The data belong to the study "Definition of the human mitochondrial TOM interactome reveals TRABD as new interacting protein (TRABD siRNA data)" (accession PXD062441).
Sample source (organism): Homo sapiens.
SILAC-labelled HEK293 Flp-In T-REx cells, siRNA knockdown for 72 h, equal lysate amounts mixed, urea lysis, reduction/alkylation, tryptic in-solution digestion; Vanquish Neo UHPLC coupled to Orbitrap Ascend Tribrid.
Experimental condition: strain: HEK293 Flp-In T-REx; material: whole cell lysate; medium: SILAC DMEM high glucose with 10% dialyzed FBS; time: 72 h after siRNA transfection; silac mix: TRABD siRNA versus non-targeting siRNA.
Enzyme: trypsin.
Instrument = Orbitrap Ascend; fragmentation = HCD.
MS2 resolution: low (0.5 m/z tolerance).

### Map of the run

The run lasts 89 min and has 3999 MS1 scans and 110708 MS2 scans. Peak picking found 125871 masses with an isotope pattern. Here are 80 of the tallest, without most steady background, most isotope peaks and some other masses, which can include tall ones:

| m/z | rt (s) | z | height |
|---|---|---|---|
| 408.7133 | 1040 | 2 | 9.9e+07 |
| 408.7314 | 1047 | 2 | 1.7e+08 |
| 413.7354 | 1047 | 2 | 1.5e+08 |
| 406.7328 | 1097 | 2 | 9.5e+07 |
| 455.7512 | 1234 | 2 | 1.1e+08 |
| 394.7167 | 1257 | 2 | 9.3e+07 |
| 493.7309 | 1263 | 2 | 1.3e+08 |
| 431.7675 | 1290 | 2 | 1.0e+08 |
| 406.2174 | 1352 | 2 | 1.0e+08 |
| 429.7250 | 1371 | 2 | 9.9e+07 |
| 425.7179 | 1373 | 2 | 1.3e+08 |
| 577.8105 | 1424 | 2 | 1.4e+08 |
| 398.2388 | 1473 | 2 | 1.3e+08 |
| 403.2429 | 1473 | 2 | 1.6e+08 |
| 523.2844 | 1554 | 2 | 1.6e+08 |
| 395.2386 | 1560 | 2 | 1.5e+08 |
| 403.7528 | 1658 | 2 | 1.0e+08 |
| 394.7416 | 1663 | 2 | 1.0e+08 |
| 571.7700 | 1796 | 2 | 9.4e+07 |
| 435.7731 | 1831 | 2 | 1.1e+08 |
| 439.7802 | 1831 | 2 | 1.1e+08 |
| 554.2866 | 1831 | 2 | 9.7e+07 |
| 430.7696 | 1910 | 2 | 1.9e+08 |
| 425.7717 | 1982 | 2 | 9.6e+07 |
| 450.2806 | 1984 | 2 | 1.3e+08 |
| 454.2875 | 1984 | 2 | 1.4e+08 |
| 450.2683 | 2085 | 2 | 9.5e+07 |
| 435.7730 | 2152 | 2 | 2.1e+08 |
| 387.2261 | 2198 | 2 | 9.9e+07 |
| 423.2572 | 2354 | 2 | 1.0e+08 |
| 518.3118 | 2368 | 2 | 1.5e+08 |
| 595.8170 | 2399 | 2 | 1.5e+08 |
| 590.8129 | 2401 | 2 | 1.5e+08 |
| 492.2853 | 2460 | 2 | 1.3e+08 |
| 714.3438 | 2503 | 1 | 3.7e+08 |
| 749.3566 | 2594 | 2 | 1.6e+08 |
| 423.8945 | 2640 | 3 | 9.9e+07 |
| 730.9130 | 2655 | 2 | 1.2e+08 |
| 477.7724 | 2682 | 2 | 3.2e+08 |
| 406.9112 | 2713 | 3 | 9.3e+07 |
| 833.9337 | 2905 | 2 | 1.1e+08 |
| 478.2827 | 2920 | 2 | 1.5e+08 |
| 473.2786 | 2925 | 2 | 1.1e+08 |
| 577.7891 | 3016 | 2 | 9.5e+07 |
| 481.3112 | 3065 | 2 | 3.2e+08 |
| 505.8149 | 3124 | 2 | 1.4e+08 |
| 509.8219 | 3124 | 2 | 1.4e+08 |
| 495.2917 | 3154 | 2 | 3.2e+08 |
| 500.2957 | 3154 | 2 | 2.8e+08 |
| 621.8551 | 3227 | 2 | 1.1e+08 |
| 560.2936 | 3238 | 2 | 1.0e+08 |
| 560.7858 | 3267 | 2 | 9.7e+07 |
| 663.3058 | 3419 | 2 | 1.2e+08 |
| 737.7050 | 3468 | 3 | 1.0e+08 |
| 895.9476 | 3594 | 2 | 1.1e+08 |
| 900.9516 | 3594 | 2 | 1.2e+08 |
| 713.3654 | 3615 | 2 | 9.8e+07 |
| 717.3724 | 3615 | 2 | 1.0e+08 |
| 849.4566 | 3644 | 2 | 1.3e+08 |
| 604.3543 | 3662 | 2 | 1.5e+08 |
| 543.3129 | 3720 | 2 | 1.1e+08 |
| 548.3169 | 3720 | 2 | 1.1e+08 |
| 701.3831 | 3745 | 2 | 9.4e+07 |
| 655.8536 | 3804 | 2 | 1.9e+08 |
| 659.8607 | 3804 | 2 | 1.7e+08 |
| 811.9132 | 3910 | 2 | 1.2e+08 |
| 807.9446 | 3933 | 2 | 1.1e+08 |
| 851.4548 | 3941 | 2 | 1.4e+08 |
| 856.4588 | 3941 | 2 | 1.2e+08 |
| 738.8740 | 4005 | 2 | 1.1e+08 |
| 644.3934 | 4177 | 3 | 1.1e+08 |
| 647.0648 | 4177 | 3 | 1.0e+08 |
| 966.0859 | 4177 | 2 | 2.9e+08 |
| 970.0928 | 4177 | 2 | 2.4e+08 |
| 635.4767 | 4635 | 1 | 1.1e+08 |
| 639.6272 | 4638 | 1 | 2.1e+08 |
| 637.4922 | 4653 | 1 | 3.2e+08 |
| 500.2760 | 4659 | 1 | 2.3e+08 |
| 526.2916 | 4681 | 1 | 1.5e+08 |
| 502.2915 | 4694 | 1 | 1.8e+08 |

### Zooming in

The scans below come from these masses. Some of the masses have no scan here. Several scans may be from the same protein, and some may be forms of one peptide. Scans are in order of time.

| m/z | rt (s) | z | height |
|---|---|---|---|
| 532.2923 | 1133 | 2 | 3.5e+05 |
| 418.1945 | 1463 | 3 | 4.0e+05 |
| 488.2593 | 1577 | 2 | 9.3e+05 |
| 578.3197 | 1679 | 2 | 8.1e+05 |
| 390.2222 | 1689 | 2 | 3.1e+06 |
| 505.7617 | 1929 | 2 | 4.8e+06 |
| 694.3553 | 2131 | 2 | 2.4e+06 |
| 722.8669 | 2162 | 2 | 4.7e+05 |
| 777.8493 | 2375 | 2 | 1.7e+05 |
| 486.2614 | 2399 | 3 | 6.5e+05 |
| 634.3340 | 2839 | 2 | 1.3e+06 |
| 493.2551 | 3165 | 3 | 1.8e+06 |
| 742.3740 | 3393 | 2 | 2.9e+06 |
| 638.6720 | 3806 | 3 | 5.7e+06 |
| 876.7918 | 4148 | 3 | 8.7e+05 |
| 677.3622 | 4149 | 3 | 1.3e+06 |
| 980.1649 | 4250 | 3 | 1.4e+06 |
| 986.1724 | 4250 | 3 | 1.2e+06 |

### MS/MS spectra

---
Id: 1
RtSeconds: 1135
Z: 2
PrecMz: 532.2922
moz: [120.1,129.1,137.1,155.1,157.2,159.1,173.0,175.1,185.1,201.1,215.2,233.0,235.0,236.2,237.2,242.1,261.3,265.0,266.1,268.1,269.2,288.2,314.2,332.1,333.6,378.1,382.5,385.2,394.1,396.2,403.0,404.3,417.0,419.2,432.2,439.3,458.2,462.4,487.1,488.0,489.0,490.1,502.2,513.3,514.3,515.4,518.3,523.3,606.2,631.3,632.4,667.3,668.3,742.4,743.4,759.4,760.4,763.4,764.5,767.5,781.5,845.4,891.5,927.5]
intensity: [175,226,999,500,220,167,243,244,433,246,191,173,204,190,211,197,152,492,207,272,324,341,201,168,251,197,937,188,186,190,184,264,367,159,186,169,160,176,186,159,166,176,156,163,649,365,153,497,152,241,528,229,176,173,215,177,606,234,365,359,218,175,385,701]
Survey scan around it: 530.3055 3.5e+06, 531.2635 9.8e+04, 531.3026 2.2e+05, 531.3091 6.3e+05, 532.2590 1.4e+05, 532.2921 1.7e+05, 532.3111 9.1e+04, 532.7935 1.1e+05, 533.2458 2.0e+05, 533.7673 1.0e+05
Explained peaks: {"155.1": "y1", "396.2": "y3", "767.5": "y6", "927.5": "y7", "781.5": "b6", "137.1": "y1-H2O", "763.4": "b6-H2O", "891.5": "b7-H2O", "269.2": "a2", "382.5": "a3 or b6-H2O++", "523.3": "precursor-H2O++"}
Likeliest peptide: K[Label:13C(6)15N(2)]C[Carbamidomethyl]LEELQK[Label:13C(6)15N(2)] (0.99)
Source protein: Proteasome subunit beta type-2 (PSMB2, P49721)

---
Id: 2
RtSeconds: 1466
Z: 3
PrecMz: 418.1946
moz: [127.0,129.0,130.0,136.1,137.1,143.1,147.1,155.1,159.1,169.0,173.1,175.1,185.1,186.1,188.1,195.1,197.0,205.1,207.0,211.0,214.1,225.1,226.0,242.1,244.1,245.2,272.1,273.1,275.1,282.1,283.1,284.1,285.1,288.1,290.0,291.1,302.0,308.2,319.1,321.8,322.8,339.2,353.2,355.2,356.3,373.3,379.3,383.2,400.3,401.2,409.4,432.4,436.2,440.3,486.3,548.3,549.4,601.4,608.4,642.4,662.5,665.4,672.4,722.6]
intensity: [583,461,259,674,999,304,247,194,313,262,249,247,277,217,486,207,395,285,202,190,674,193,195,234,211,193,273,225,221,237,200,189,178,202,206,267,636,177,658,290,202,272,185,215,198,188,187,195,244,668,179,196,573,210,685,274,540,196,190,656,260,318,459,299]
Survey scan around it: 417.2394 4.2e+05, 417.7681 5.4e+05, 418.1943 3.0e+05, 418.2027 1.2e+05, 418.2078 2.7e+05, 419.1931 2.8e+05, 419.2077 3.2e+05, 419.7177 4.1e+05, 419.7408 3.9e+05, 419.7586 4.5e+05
Explained peaks: {"242.1": "y2", "379.3": "y3", "436.2": "y4", "549.4": "y5", "275.1": "y5++", "662.5": "y6", "173.1": "b2", "302.0": "b3", "409.4": "b7++", "137.1": "y1-H2O", "155.1": "y1 or b2-H2O"}
Likeliest peptide: GDEC[Carbamidomethyl]ELLGHSK[Label:13C(6)15N(2)] (0.90)
Source protein: Elongation factor Tu, mitochondrial (TUFM, P49411)

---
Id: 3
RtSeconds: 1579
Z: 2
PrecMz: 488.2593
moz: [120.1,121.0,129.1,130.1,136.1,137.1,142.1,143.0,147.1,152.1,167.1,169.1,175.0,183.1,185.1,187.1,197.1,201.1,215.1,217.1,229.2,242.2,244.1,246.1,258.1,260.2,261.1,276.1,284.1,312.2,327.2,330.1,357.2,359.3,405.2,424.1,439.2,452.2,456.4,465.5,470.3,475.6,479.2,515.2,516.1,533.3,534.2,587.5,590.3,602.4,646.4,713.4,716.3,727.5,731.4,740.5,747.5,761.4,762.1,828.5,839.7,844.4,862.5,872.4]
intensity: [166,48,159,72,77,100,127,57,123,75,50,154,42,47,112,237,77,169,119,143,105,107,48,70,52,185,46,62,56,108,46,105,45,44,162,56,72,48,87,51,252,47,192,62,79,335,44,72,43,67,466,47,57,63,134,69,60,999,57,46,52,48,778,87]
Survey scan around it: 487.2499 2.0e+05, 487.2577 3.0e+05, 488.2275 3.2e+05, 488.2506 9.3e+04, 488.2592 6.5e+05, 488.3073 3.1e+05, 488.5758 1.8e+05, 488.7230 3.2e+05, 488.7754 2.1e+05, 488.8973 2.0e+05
Explained peaks: {"185.1": "y1", "242.2": "y2", "405.2": "y3", "533.3": "y4", "646.4": "y5", "761.4": "y6", "862.5": "y7", "215.1": "b2", "330.1": "b3", "167.1": "y1-H2O", "515.2": "y4-H2O", "844.4": "y7-H2O", "197.1": "b2-H2O", "312.2": "b3-H2O", "716.3": "b6-H2O", "187.1": "a2", "479.2": "precursor-H2O++", "136.1": "Y immonium", "534.2": "y4 iso1"}
Likeliest peptide: LTDIQYGR[Label:13C(6)15N(4)] (0.99)
Source protein: Branched-chain-amino-acid aminotransferase, cytosolic (BCAT1, P54687)

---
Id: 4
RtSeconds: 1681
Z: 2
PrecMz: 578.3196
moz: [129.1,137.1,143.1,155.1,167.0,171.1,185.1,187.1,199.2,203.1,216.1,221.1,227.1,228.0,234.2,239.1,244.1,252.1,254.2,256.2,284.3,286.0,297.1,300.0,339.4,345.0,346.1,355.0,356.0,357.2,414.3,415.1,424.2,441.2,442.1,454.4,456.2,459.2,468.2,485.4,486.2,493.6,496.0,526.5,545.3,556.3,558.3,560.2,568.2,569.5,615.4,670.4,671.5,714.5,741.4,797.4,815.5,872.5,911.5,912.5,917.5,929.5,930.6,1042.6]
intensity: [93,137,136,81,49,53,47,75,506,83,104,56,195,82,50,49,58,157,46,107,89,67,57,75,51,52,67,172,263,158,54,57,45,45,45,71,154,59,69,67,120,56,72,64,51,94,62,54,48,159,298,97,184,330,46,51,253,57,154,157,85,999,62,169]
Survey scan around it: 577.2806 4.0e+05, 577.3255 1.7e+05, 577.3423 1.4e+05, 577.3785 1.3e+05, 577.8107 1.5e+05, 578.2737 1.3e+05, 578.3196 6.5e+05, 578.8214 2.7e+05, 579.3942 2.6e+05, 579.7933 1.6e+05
Explained peaks: {"155.1": "y1", "256.2": "y2", "357.2": "y3", "486.2": "y4", "615.4": "y5", "714.5": "y6", "815.5": "y7", "929.5": "y8", "1042.6": "y9", "227.1": "b2", "670.4": "b6", "137.1": "y1-H2O", "468.2": "y4-H2O", "797.4": "y7-H2O", "911.5": "y8-H2O", "912.5": "y8-NH3", "456.2": "y8-H2O++", "424.2": "b4-H2O", "199.2": "a2", "414.3": "a4", "872.5": "a8", "569.5": "precursor-H2O++", "930.6": "y8 iso1"}
Likeliest peptide: LLNTVEETTK[Label:13C(6)15N(2)] (0.99)
Source protein: Kinesin-like protein KIF11 (KIF11, P52732)

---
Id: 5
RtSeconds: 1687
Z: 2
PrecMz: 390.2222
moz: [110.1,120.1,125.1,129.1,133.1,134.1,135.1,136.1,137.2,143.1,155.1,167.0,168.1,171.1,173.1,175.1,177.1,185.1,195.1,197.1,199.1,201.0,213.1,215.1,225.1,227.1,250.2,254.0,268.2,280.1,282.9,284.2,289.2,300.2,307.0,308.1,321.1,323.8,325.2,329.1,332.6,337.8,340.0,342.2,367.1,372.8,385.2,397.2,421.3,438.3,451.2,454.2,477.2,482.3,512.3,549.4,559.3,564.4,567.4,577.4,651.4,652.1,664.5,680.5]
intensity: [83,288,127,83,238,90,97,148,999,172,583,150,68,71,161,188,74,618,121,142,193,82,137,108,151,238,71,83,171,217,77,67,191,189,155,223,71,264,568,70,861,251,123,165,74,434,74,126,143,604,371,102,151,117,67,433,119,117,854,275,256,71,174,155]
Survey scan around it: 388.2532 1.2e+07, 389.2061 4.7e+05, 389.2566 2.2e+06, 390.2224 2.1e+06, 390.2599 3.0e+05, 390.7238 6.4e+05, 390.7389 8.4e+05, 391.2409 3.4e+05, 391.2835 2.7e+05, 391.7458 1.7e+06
Explained peaks: {"155.1": "y1", "268.2": "y2", "325.2": "y3", "438.3": "y4", "567.4": "y5", "284.2": "y5++", "664.5": "y6", "332.6": "y6++", "213.1": "b2", "342.2": "b3", "512.3": "b5", "137.2": "y1-H2O", "250.2": "y2-H2O", "421.3": "y4-NH3", "195.1": "b2-H2O", "185.1": "a2"}
Likeliest peptide: DPELGLK[Label:13C(6)15N(2)] (0.99)
Source protein: Elongation factor Tu, mitochondrial (TUFM, P49411)

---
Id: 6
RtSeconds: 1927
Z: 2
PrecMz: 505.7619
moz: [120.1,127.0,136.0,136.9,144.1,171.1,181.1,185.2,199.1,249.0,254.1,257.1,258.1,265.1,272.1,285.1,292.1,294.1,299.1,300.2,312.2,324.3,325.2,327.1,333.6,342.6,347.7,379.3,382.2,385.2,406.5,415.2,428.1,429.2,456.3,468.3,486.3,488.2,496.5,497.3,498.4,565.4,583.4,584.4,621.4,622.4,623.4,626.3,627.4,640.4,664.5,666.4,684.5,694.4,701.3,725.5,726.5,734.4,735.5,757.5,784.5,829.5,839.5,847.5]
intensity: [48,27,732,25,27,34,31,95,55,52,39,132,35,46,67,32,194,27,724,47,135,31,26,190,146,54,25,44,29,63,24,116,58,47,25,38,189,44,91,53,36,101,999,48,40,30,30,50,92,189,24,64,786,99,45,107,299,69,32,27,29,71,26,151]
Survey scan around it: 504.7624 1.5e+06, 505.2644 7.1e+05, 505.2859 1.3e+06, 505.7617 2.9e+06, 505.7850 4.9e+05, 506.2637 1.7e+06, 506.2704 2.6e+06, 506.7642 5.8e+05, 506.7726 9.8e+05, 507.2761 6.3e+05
Explained peaks: {"185.2": "y1", "272.1": "y2", "385.2": "y3", "486.3": "y4", "583.4": "y5", "292.1": "y5++", "684.5": "y6", "847.5": "y7", "327.1": "b2", "428.1": "b3", "626.3": "b5", "468.3": "y4-H2O", "565.4": "y5-H2O", "666.4": "y6-H2O", "829.5": "y7-H2O", "299.1": "a2", "584.4": "y5 iso1"}
Likeliest peptide: YYTPTISR[Label:13C(6)15N(4)] (0.99)
Source protein: Proteasome subunit beta type-2 (PSMB2, P49721)

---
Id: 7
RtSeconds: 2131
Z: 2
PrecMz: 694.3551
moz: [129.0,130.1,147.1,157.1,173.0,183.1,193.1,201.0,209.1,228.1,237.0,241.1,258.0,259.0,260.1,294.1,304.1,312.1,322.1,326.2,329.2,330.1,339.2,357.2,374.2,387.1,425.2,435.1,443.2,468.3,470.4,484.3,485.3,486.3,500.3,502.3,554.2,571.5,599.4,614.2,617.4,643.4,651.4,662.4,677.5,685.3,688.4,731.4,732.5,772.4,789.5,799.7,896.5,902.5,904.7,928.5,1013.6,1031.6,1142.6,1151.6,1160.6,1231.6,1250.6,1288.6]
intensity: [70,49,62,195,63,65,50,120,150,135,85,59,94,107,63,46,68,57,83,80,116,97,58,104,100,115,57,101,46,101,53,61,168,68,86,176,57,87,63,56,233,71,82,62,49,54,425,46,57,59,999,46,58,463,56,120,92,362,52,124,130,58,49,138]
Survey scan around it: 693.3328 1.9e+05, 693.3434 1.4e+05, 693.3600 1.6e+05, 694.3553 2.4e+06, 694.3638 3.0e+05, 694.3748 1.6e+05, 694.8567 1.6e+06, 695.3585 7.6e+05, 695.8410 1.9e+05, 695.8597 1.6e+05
Explained peaks: {"147.1": "y1", "374.2": "y3", "502.3": "y4", "617.4": "y5", "688.4": "y6", "789.5": "y7", "902.5": "y8", "1031.6": "y9", "1160.6": "y10", "1231.6": "y11", "1288.6": "y12", "157.1": "b2", "228.1": "b3", "357.2": "b4", "484.3": "y4-H2O", "485.3": "y4-NH3", "772.4": "y7-NH3", "1013.6": "y9-H2O", "1142.6": "y10-H2O", "339.2": "b4-H2O", "468.3": "b5-H2O", "329.2": "a4", "685.3": "precursor-H2O++"}
Likeliest peptide: VGAEELTADQNLK (0.99)
Source protein: Ribosomal RNA processing protein 1 homolog A (RRP1, P56182)

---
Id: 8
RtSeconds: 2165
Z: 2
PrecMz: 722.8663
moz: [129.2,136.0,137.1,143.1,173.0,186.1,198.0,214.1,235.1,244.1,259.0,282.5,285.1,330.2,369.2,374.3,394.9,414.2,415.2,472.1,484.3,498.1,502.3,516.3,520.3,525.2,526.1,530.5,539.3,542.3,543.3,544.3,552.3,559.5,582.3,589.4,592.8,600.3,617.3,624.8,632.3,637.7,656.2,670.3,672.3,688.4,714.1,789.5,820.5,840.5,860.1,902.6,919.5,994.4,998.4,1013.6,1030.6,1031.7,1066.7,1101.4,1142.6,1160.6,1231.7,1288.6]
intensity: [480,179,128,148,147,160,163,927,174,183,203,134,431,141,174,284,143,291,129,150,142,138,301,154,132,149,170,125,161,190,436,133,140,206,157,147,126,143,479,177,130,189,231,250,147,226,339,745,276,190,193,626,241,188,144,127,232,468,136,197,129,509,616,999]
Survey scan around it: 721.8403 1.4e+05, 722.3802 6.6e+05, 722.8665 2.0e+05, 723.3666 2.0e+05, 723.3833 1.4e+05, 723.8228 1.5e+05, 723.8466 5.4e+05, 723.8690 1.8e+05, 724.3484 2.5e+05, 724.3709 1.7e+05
Compared with scan 7, this peptide measures about 57.02 Da heavier. The peaks in common include scan 7's y5, y6, y7, y8, y9, y10, y11 and y12. Shifted by that mass: that scan's b2 to 214.1, b3 to 285.1, b4 to 414.2.
Explained peaks: {"374.3": "y3", "502.3": "y4", "617.3": "y5", "688.4": "y6", "789.5": "y7", "902.6": "y8", "1031.7": "y9", "516.3": "y9++", "1160.6": "y10", "1231.7": "y11", "1288.6": "y12", "214.1": "b2", "285.1": "b3", "414.2": "b4", "543.3": "b5", "484.3": "y4-H2O", "600.3": "y5-NH3", "1013.6": "y9-H2O", "1142.6": "y10-H2O", "525.2": "b5-H2O", "186.1": "a2", "129.2": "a1 or y1-H2O", "714.1": "precursor-H2O++", "544.3": "b5 iso1"}
Likeliest peptide: [Carbamidomethyl]-VGAEELTADQNLK (0.85)
Source protein: Ribosomal RNA processing protein 1 homolog A (RRP1, P56182)

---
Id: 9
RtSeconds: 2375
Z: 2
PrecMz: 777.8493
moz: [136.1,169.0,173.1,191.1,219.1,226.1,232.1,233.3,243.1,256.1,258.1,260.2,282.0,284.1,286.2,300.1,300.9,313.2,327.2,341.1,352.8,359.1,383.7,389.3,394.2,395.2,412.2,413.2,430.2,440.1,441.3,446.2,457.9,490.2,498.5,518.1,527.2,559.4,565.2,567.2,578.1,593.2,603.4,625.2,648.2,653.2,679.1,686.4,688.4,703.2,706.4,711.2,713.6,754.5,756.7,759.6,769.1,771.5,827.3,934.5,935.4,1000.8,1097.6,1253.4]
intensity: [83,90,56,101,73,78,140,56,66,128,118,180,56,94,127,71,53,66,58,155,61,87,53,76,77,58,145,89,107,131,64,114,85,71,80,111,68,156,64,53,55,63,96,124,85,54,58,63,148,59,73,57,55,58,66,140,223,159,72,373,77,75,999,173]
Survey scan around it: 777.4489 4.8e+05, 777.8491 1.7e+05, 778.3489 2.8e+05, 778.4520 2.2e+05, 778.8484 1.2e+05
Explained peaks: {"286.2": "y2", "771.5": "y6", "934.5": "y7", "1097.6": "y8", "713.6": "y12++", "359.1": "b4", "169.0": "b2-H2O", "284.1": "b3-H2O", "341.1": "b4-H2O", "440.1": "b5-H2O", "430.2": "a5", "593.2": "a6", "769.1": "precursor-H2O++", "136.1": "Y immonium", "935.4": "y7 iso1"}
Likeliest peptide: EGDGVYYNELETR[Label:13C(6)15N(4)] (0.99)
Source protein: RNA polymerase II-associated factor 1 homolog (PAF1, Q8N7H5)

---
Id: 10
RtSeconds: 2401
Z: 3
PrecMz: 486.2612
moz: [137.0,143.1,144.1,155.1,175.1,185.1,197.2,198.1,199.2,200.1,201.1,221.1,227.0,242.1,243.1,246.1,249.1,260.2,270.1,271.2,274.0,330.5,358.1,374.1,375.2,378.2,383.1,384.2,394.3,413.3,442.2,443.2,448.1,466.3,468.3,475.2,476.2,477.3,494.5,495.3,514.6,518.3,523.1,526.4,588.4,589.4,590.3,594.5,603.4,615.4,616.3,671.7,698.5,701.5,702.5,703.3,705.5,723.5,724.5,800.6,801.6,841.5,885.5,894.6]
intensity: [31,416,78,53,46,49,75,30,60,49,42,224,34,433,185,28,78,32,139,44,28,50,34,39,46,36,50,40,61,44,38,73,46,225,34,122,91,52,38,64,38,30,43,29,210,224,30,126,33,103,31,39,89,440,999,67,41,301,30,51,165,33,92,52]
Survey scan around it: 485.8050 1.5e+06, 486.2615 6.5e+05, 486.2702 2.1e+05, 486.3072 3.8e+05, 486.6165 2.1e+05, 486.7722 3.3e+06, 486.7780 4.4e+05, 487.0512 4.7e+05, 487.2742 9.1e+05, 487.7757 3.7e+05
Explained peaks: {"185.1": "y1", "466.3": "y4", "603.4": "y5", "885.5": "y8", "443.2": "y8++", "615.4": "y11++", "394.3": "b4-H2O"}
Likeliest peptide: NLALC[Carbamidomethyl]PANHAPLR[Label:13C(6)15N(4)] (0.80)
Source protein: Catenin beta-1 (CTNNB1, P35222), if the peptide is right

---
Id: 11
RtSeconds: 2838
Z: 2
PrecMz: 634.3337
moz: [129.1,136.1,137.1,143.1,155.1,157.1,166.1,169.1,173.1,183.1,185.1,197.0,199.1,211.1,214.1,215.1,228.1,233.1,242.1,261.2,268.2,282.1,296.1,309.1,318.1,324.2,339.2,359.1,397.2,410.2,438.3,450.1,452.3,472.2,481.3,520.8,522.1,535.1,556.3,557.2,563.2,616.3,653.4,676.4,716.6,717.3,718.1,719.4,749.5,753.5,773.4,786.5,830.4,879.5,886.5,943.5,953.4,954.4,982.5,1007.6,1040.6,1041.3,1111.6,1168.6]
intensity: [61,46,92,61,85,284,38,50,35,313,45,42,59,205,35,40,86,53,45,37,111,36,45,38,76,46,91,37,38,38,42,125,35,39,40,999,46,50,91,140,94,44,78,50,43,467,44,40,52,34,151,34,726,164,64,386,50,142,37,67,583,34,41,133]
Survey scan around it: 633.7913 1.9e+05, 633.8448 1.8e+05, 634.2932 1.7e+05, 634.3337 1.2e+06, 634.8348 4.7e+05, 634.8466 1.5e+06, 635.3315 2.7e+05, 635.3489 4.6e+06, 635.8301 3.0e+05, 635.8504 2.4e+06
Explained peaks: {"155.1": "y1", "268.2": "y2", "397.2": "y3", "557.2": "y4", "717.3": "y5", "830.4": "y6", "943.5": "y7", "472.2": "y7++", "1040.6": "y8", "520.8": "y8++", "1111.6": "y9", "556.3": "y9++", "1168.6": "y10", "157.1": "b2", "228.1": "b3", "438.3": "b5", "137.1": "y1-H2O", "211.1": "b3-NH3", "982.5": "b9-H2O", "129.1": "a2", "410.2": "a5"}
Likeliest peptide: VGAPLIC[Carbamidomethyl]C[Carbamidomethyl]EIK[Label:13C(6)15N(2)] (0.99)
Source protein: Long-chain-fatty-acid--CoA ligase 4 (ACSL4, O60488)

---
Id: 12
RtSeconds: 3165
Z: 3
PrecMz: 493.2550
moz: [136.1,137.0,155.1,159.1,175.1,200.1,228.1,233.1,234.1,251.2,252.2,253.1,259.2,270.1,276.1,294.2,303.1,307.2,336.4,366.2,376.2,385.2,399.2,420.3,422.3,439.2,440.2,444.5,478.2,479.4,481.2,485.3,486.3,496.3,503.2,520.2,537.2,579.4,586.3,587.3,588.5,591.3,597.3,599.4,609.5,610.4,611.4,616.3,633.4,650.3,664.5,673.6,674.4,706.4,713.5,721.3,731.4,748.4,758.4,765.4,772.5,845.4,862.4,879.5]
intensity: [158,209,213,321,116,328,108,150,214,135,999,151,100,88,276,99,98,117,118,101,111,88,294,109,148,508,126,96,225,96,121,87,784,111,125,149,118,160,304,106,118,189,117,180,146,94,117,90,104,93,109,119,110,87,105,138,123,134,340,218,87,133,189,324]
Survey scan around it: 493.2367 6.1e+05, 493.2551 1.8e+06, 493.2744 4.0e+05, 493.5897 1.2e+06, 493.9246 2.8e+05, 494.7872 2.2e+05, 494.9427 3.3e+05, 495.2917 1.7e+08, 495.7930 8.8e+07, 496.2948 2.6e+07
Explained peaks: {"252.2": "y2", "399.2": "y3", "200.1": "y3++", "486.3": "y4", "599.4": "y5", "713.5": "y6", "597.3": "y10++", "422.3": "b4", "537.2": "b5", "650.3": "b6", "765.4": "b7", "879.5": "b8", "155.1": "y1 or b2-NH3"}
Likeliest peptide: NGIHDLDNISFPK[Label:13C(6)15N(2)] (0.99)
Source protein: Proteasome subunit beta type-2 (PSMB2, P49721)

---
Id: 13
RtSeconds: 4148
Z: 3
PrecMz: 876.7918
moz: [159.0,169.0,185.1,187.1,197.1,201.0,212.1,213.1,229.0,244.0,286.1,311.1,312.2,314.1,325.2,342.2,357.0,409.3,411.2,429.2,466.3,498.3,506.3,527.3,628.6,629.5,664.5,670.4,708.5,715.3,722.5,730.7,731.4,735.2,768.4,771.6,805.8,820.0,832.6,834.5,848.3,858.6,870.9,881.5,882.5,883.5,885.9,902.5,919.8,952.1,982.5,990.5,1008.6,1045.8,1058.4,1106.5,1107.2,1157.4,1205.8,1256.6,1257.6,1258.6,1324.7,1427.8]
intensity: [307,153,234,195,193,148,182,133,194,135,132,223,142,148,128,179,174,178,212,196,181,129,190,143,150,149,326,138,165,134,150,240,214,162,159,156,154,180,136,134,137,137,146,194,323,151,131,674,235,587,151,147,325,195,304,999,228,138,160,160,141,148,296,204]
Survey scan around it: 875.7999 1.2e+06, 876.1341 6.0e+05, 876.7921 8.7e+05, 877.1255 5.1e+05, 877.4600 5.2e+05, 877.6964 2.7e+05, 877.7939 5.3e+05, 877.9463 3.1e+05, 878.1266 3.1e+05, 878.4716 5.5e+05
Explained peaks: {"325.2": "y3", "664.5": "y6", "902.5": "y17++", "952.1": "y18++", "1008.6": "y19++", "1058.4": "y20++", "1106.5": "y21++", "1157.4": "y22++", "187.1": "b2", "882.5": "b9", "169.0": "b2-H2O", "159.0": "a2", "870.9": "precursor-H2O+++", "883.5": "b9 iso1"}
Likeliest peptide: GEETPVIVGSALC[Carbamidomethyl]ALEGR[Label:13C(6)15N(4)]DPELGLK[Label:13C(6)15N(2)] (0.90)
Source protein: Elongation factor Tu, mitochondrial (TUFM, P49411)

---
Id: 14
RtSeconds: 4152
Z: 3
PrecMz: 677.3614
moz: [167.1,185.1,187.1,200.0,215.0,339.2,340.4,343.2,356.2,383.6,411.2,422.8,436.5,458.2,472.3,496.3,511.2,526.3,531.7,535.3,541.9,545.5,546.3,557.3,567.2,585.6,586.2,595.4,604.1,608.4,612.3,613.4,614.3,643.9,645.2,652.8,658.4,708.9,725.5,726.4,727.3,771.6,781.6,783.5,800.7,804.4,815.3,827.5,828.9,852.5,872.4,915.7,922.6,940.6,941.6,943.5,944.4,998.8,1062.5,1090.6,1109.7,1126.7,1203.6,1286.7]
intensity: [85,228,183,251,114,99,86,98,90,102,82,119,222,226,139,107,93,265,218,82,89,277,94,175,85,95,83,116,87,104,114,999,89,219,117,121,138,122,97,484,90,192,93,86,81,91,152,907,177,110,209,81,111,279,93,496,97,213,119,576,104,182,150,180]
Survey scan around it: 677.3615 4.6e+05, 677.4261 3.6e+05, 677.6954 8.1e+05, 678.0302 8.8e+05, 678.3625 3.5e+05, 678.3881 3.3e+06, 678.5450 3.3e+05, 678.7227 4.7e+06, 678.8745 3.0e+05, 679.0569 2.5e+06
Explained peaks: {"185.1": "y1", "526.3": "y4", "613.4": "y5", "726.4": "y6", "827.5": "y7", "940.6": "y8", "608.4": "y11++", "458.2": "b5", "815.3": "b8", "872.4": "b9", "943.5": "b10", "472.3": "b10++", "1090.6": "b11", "1203.6": "b12", "652.8": "b13++", "1286.7": "b13-H2O", "643.9": "b13-H2O++", "595.4": "b6 or y5-H2O", "922.6": "y17-H2O++ or y8-H2O", "614.3": "y5 iso1", "727.3": "y6 iso1", "941.6": "y8 iso1", "944.4": "b10 iso1"}
Likeliest peptide: APFAAHGYGAFLTLSILDR[Label:13C(6)15N(4)] (0.99)
Source protein: Proteasome subunit beta type-2 (PSMB2, P49721)

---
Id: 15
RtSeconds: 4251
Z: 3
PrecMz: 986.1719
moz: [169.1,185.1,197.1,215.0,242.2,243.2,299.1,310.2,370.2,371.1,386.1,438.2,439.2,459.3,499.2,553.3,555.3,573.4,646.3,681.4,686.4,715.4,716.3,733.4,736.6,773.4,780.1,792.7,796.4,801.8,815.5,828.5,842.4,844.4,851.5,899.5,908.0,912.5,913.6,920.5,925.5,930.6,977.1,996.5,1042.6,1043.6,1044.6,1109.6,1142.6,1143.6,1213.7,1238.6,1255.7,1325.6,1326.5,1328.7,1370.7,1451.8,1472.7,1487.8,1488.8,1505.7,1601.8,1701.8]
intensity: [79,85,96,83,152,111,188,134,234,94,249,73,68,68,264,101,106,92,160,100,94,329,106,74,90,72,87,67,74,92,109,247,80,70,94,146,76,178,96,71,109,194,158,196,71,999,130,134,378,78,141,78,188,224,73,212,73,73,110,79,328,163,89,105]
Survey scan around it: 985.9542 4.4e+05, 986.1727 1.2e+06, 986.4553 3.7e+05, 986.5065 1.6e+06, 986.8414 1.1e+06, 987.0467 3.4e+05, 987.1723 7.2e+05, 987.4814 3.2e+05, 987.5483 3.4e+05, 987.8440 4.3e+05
Explained peaks: {"185.1": "y1", "242.2": "y2", "555.3": "y5", "715.4": "y6", "828.5": "y7", "899.5": "y8", "1043.6": "y10", "1142.6": "y11", "1255.7": "y12", "1451.8": "y14", "733.4": "b6", "1505.7": "b13", "801.8": "b14++", "1701.8": "b15", "851.5": "b15++", "908.0": "b16++", "1238.6": "y12-NH3", "773.4": "b7-NH3", "1487.8": "b13-H2O", "842.4": "b15-H2O++", "977.1": "b18-H2O++", "925.5": "a8 or y18-H2O++", "716.3": "y6 iso1", "1044.6": "y10 iso1", "1143.6": "y11 iso1"}
Likeliest peptide: ELLTEFGYK[Label:13C(6)15N(2)]GEETPVIVGSALC[Carbamidomethyl]ALEGR[Label:13C(6)15N(4)] (0.99)
Source protein: Elongation factor Tu, mitochondrial (TUFM, P49411)

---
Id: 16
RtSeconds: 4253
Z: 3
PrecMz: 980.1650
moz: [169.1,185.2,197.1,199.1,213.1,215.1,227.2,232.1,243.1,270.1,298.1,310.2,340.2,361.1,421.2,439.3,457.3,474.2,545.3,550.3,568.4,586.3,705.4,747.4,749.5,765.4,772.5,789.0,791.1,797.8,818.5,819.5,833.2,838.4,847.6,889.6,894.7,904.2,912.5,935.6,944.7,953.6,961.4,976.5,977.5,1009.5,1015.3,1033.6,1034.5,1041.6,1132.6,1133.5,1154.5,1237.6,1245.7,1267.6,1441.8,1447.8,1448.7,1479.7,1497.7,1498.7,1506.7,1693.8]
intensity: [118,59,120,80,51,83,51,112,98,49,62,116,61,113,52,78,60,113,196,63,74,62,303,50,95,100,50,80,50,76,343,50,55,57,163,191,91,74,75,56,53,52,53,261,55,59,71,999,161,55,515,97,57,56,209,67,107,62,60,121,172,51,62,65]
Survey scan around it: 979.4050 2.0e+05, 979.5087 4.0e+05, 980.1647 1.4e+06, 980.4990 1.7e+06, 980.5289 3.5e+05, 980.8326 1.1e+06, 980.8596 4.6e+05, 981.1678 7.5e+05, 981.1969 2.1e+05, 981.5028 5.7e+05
Explained peaks: {"232.1": "y2", "361.1": "y3", "474.2": "y4", "545.3": "y5", "705.4": "y6", "818.5": "y7", "889.6": "y8", "976.5": "y9", "1033.6": "y10", "1132.6": "y11", "1245.7": "y12", "1441.8": "y14", "243.1": "b2", "586.3": "b5", "1267.6": "b11", "1497.7": "b13", "749.5": "b13++", "797.8": "b14++", "1693.8": "b15", "847.6": "b15++", "904.2": "b16++", "439.3": "b4-H2O", "568.4": "b5-H2O", "1479.7": "b13-H2O", "789.0": "b14-H2O++", "838.4": "b15-H2O++", "215.1": "a2 or y2-NH3", "819.5": "y7 iso1", "977.5": "y9 iso1", "1034.5": "y10 iso1", "1133.5": "y11 iso1", "1498.7": "b13 iso1"}
Likeliest peptide: ELLTEFGYKGEETPVIVGSALC[Carbamidomethyl]ALEGR (0.99)
Source protein: Elongation factor Tu, mitochondrial (TUFM, P49411)

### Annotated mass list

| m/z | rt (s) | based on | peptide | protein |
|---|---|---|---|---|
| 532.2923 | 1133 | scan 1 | K[Label:13C(6)15N(2)]C[Carbamidomethyl]LEELQK[Label:13C(6)15N(2)] | PSMB2 |
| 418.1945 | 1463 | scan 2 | GDEC[Carbamidomethyl]ELLGHSK[Label:13C(6)15N(2)] | TUFM |
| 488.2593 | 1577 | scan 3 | LTDIQYGR[Label:13C(6)15N(4)] | BCAT1 |
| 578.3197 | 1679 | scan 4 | LLNTVEETTK[Label:13C(6)15N(2)] | KIF11 |
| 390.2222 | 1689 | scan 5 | DPELGLK[Label:13C(6)15N(2)] | TUFM |
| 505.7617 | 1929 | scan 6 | YYTPTISR[Label:13C(6)15N(4)] | PSMB2 |
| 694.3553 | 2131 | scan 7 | VGAEELTADQNLK | RRP1 |
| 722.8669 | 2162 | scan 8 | [Carbamidomethyl]-VGAEELTADQNLK | RRP1 |
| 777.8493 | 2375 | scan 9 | EGDGVYYNELETR[Label:13C(6)15N(4)] | PAF1 |
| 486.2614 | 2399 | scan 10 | NLALC[Carbamidomethyl]PANHAPLR[Label:13C(6)15N(4)] (uncertain) | CTNNB1, if the peptide is right |
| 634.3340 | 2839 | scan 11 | VGAPLIC[Carbamidomethyl]C[Carbamidomethyl]EIK[Label:13C(6)15N(2)] | ACSL4 |
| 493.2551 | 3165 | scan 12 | NGIHDLDNISFPK[Label:13C(6)15N(2)] | PSMB2 |
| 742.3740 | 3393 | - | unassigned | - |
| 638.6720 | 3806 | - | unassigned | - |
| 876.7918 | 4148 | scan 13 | GEETPVIVGSALC[Carbamidomethyl]ALEGR[Label:13C(6)15N(4)]DPELGLK[Label:13C(6)15N(2)] | TUFM |
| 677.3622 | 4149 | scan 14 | APFAAHGYGAFLTLSILDR[Label:13C(6)15N(4)] | PSMB2 |
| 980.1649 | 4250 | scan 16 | ELLTEFGYKGEETPVIVGSALC[Carbamidomethyl]ALEGR | TUFM |
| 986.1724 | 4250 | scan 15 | ELLTEFGYK[Label:13C(6)15N(2)]GEETPVIVGSALC[Carbamidomethyl]ALEGR[Label:13C(6)15N(4)] | TUFM |

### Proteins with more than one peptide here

- Scans 1, 6, 12 and 14: 4 peptides of Proteasome subunit beta type-2 (PSMB2, P49721). These scans cover residues 127-153, 162-169 and 186-198 of its 201 residues.
- Scans 2, 5, 13, 15 and 16: 4 peptides of Elongation factor Tu, mitochondrial (TUFM, P49411). These scans cover residues 204-237 and 290-300 of its 455 residues.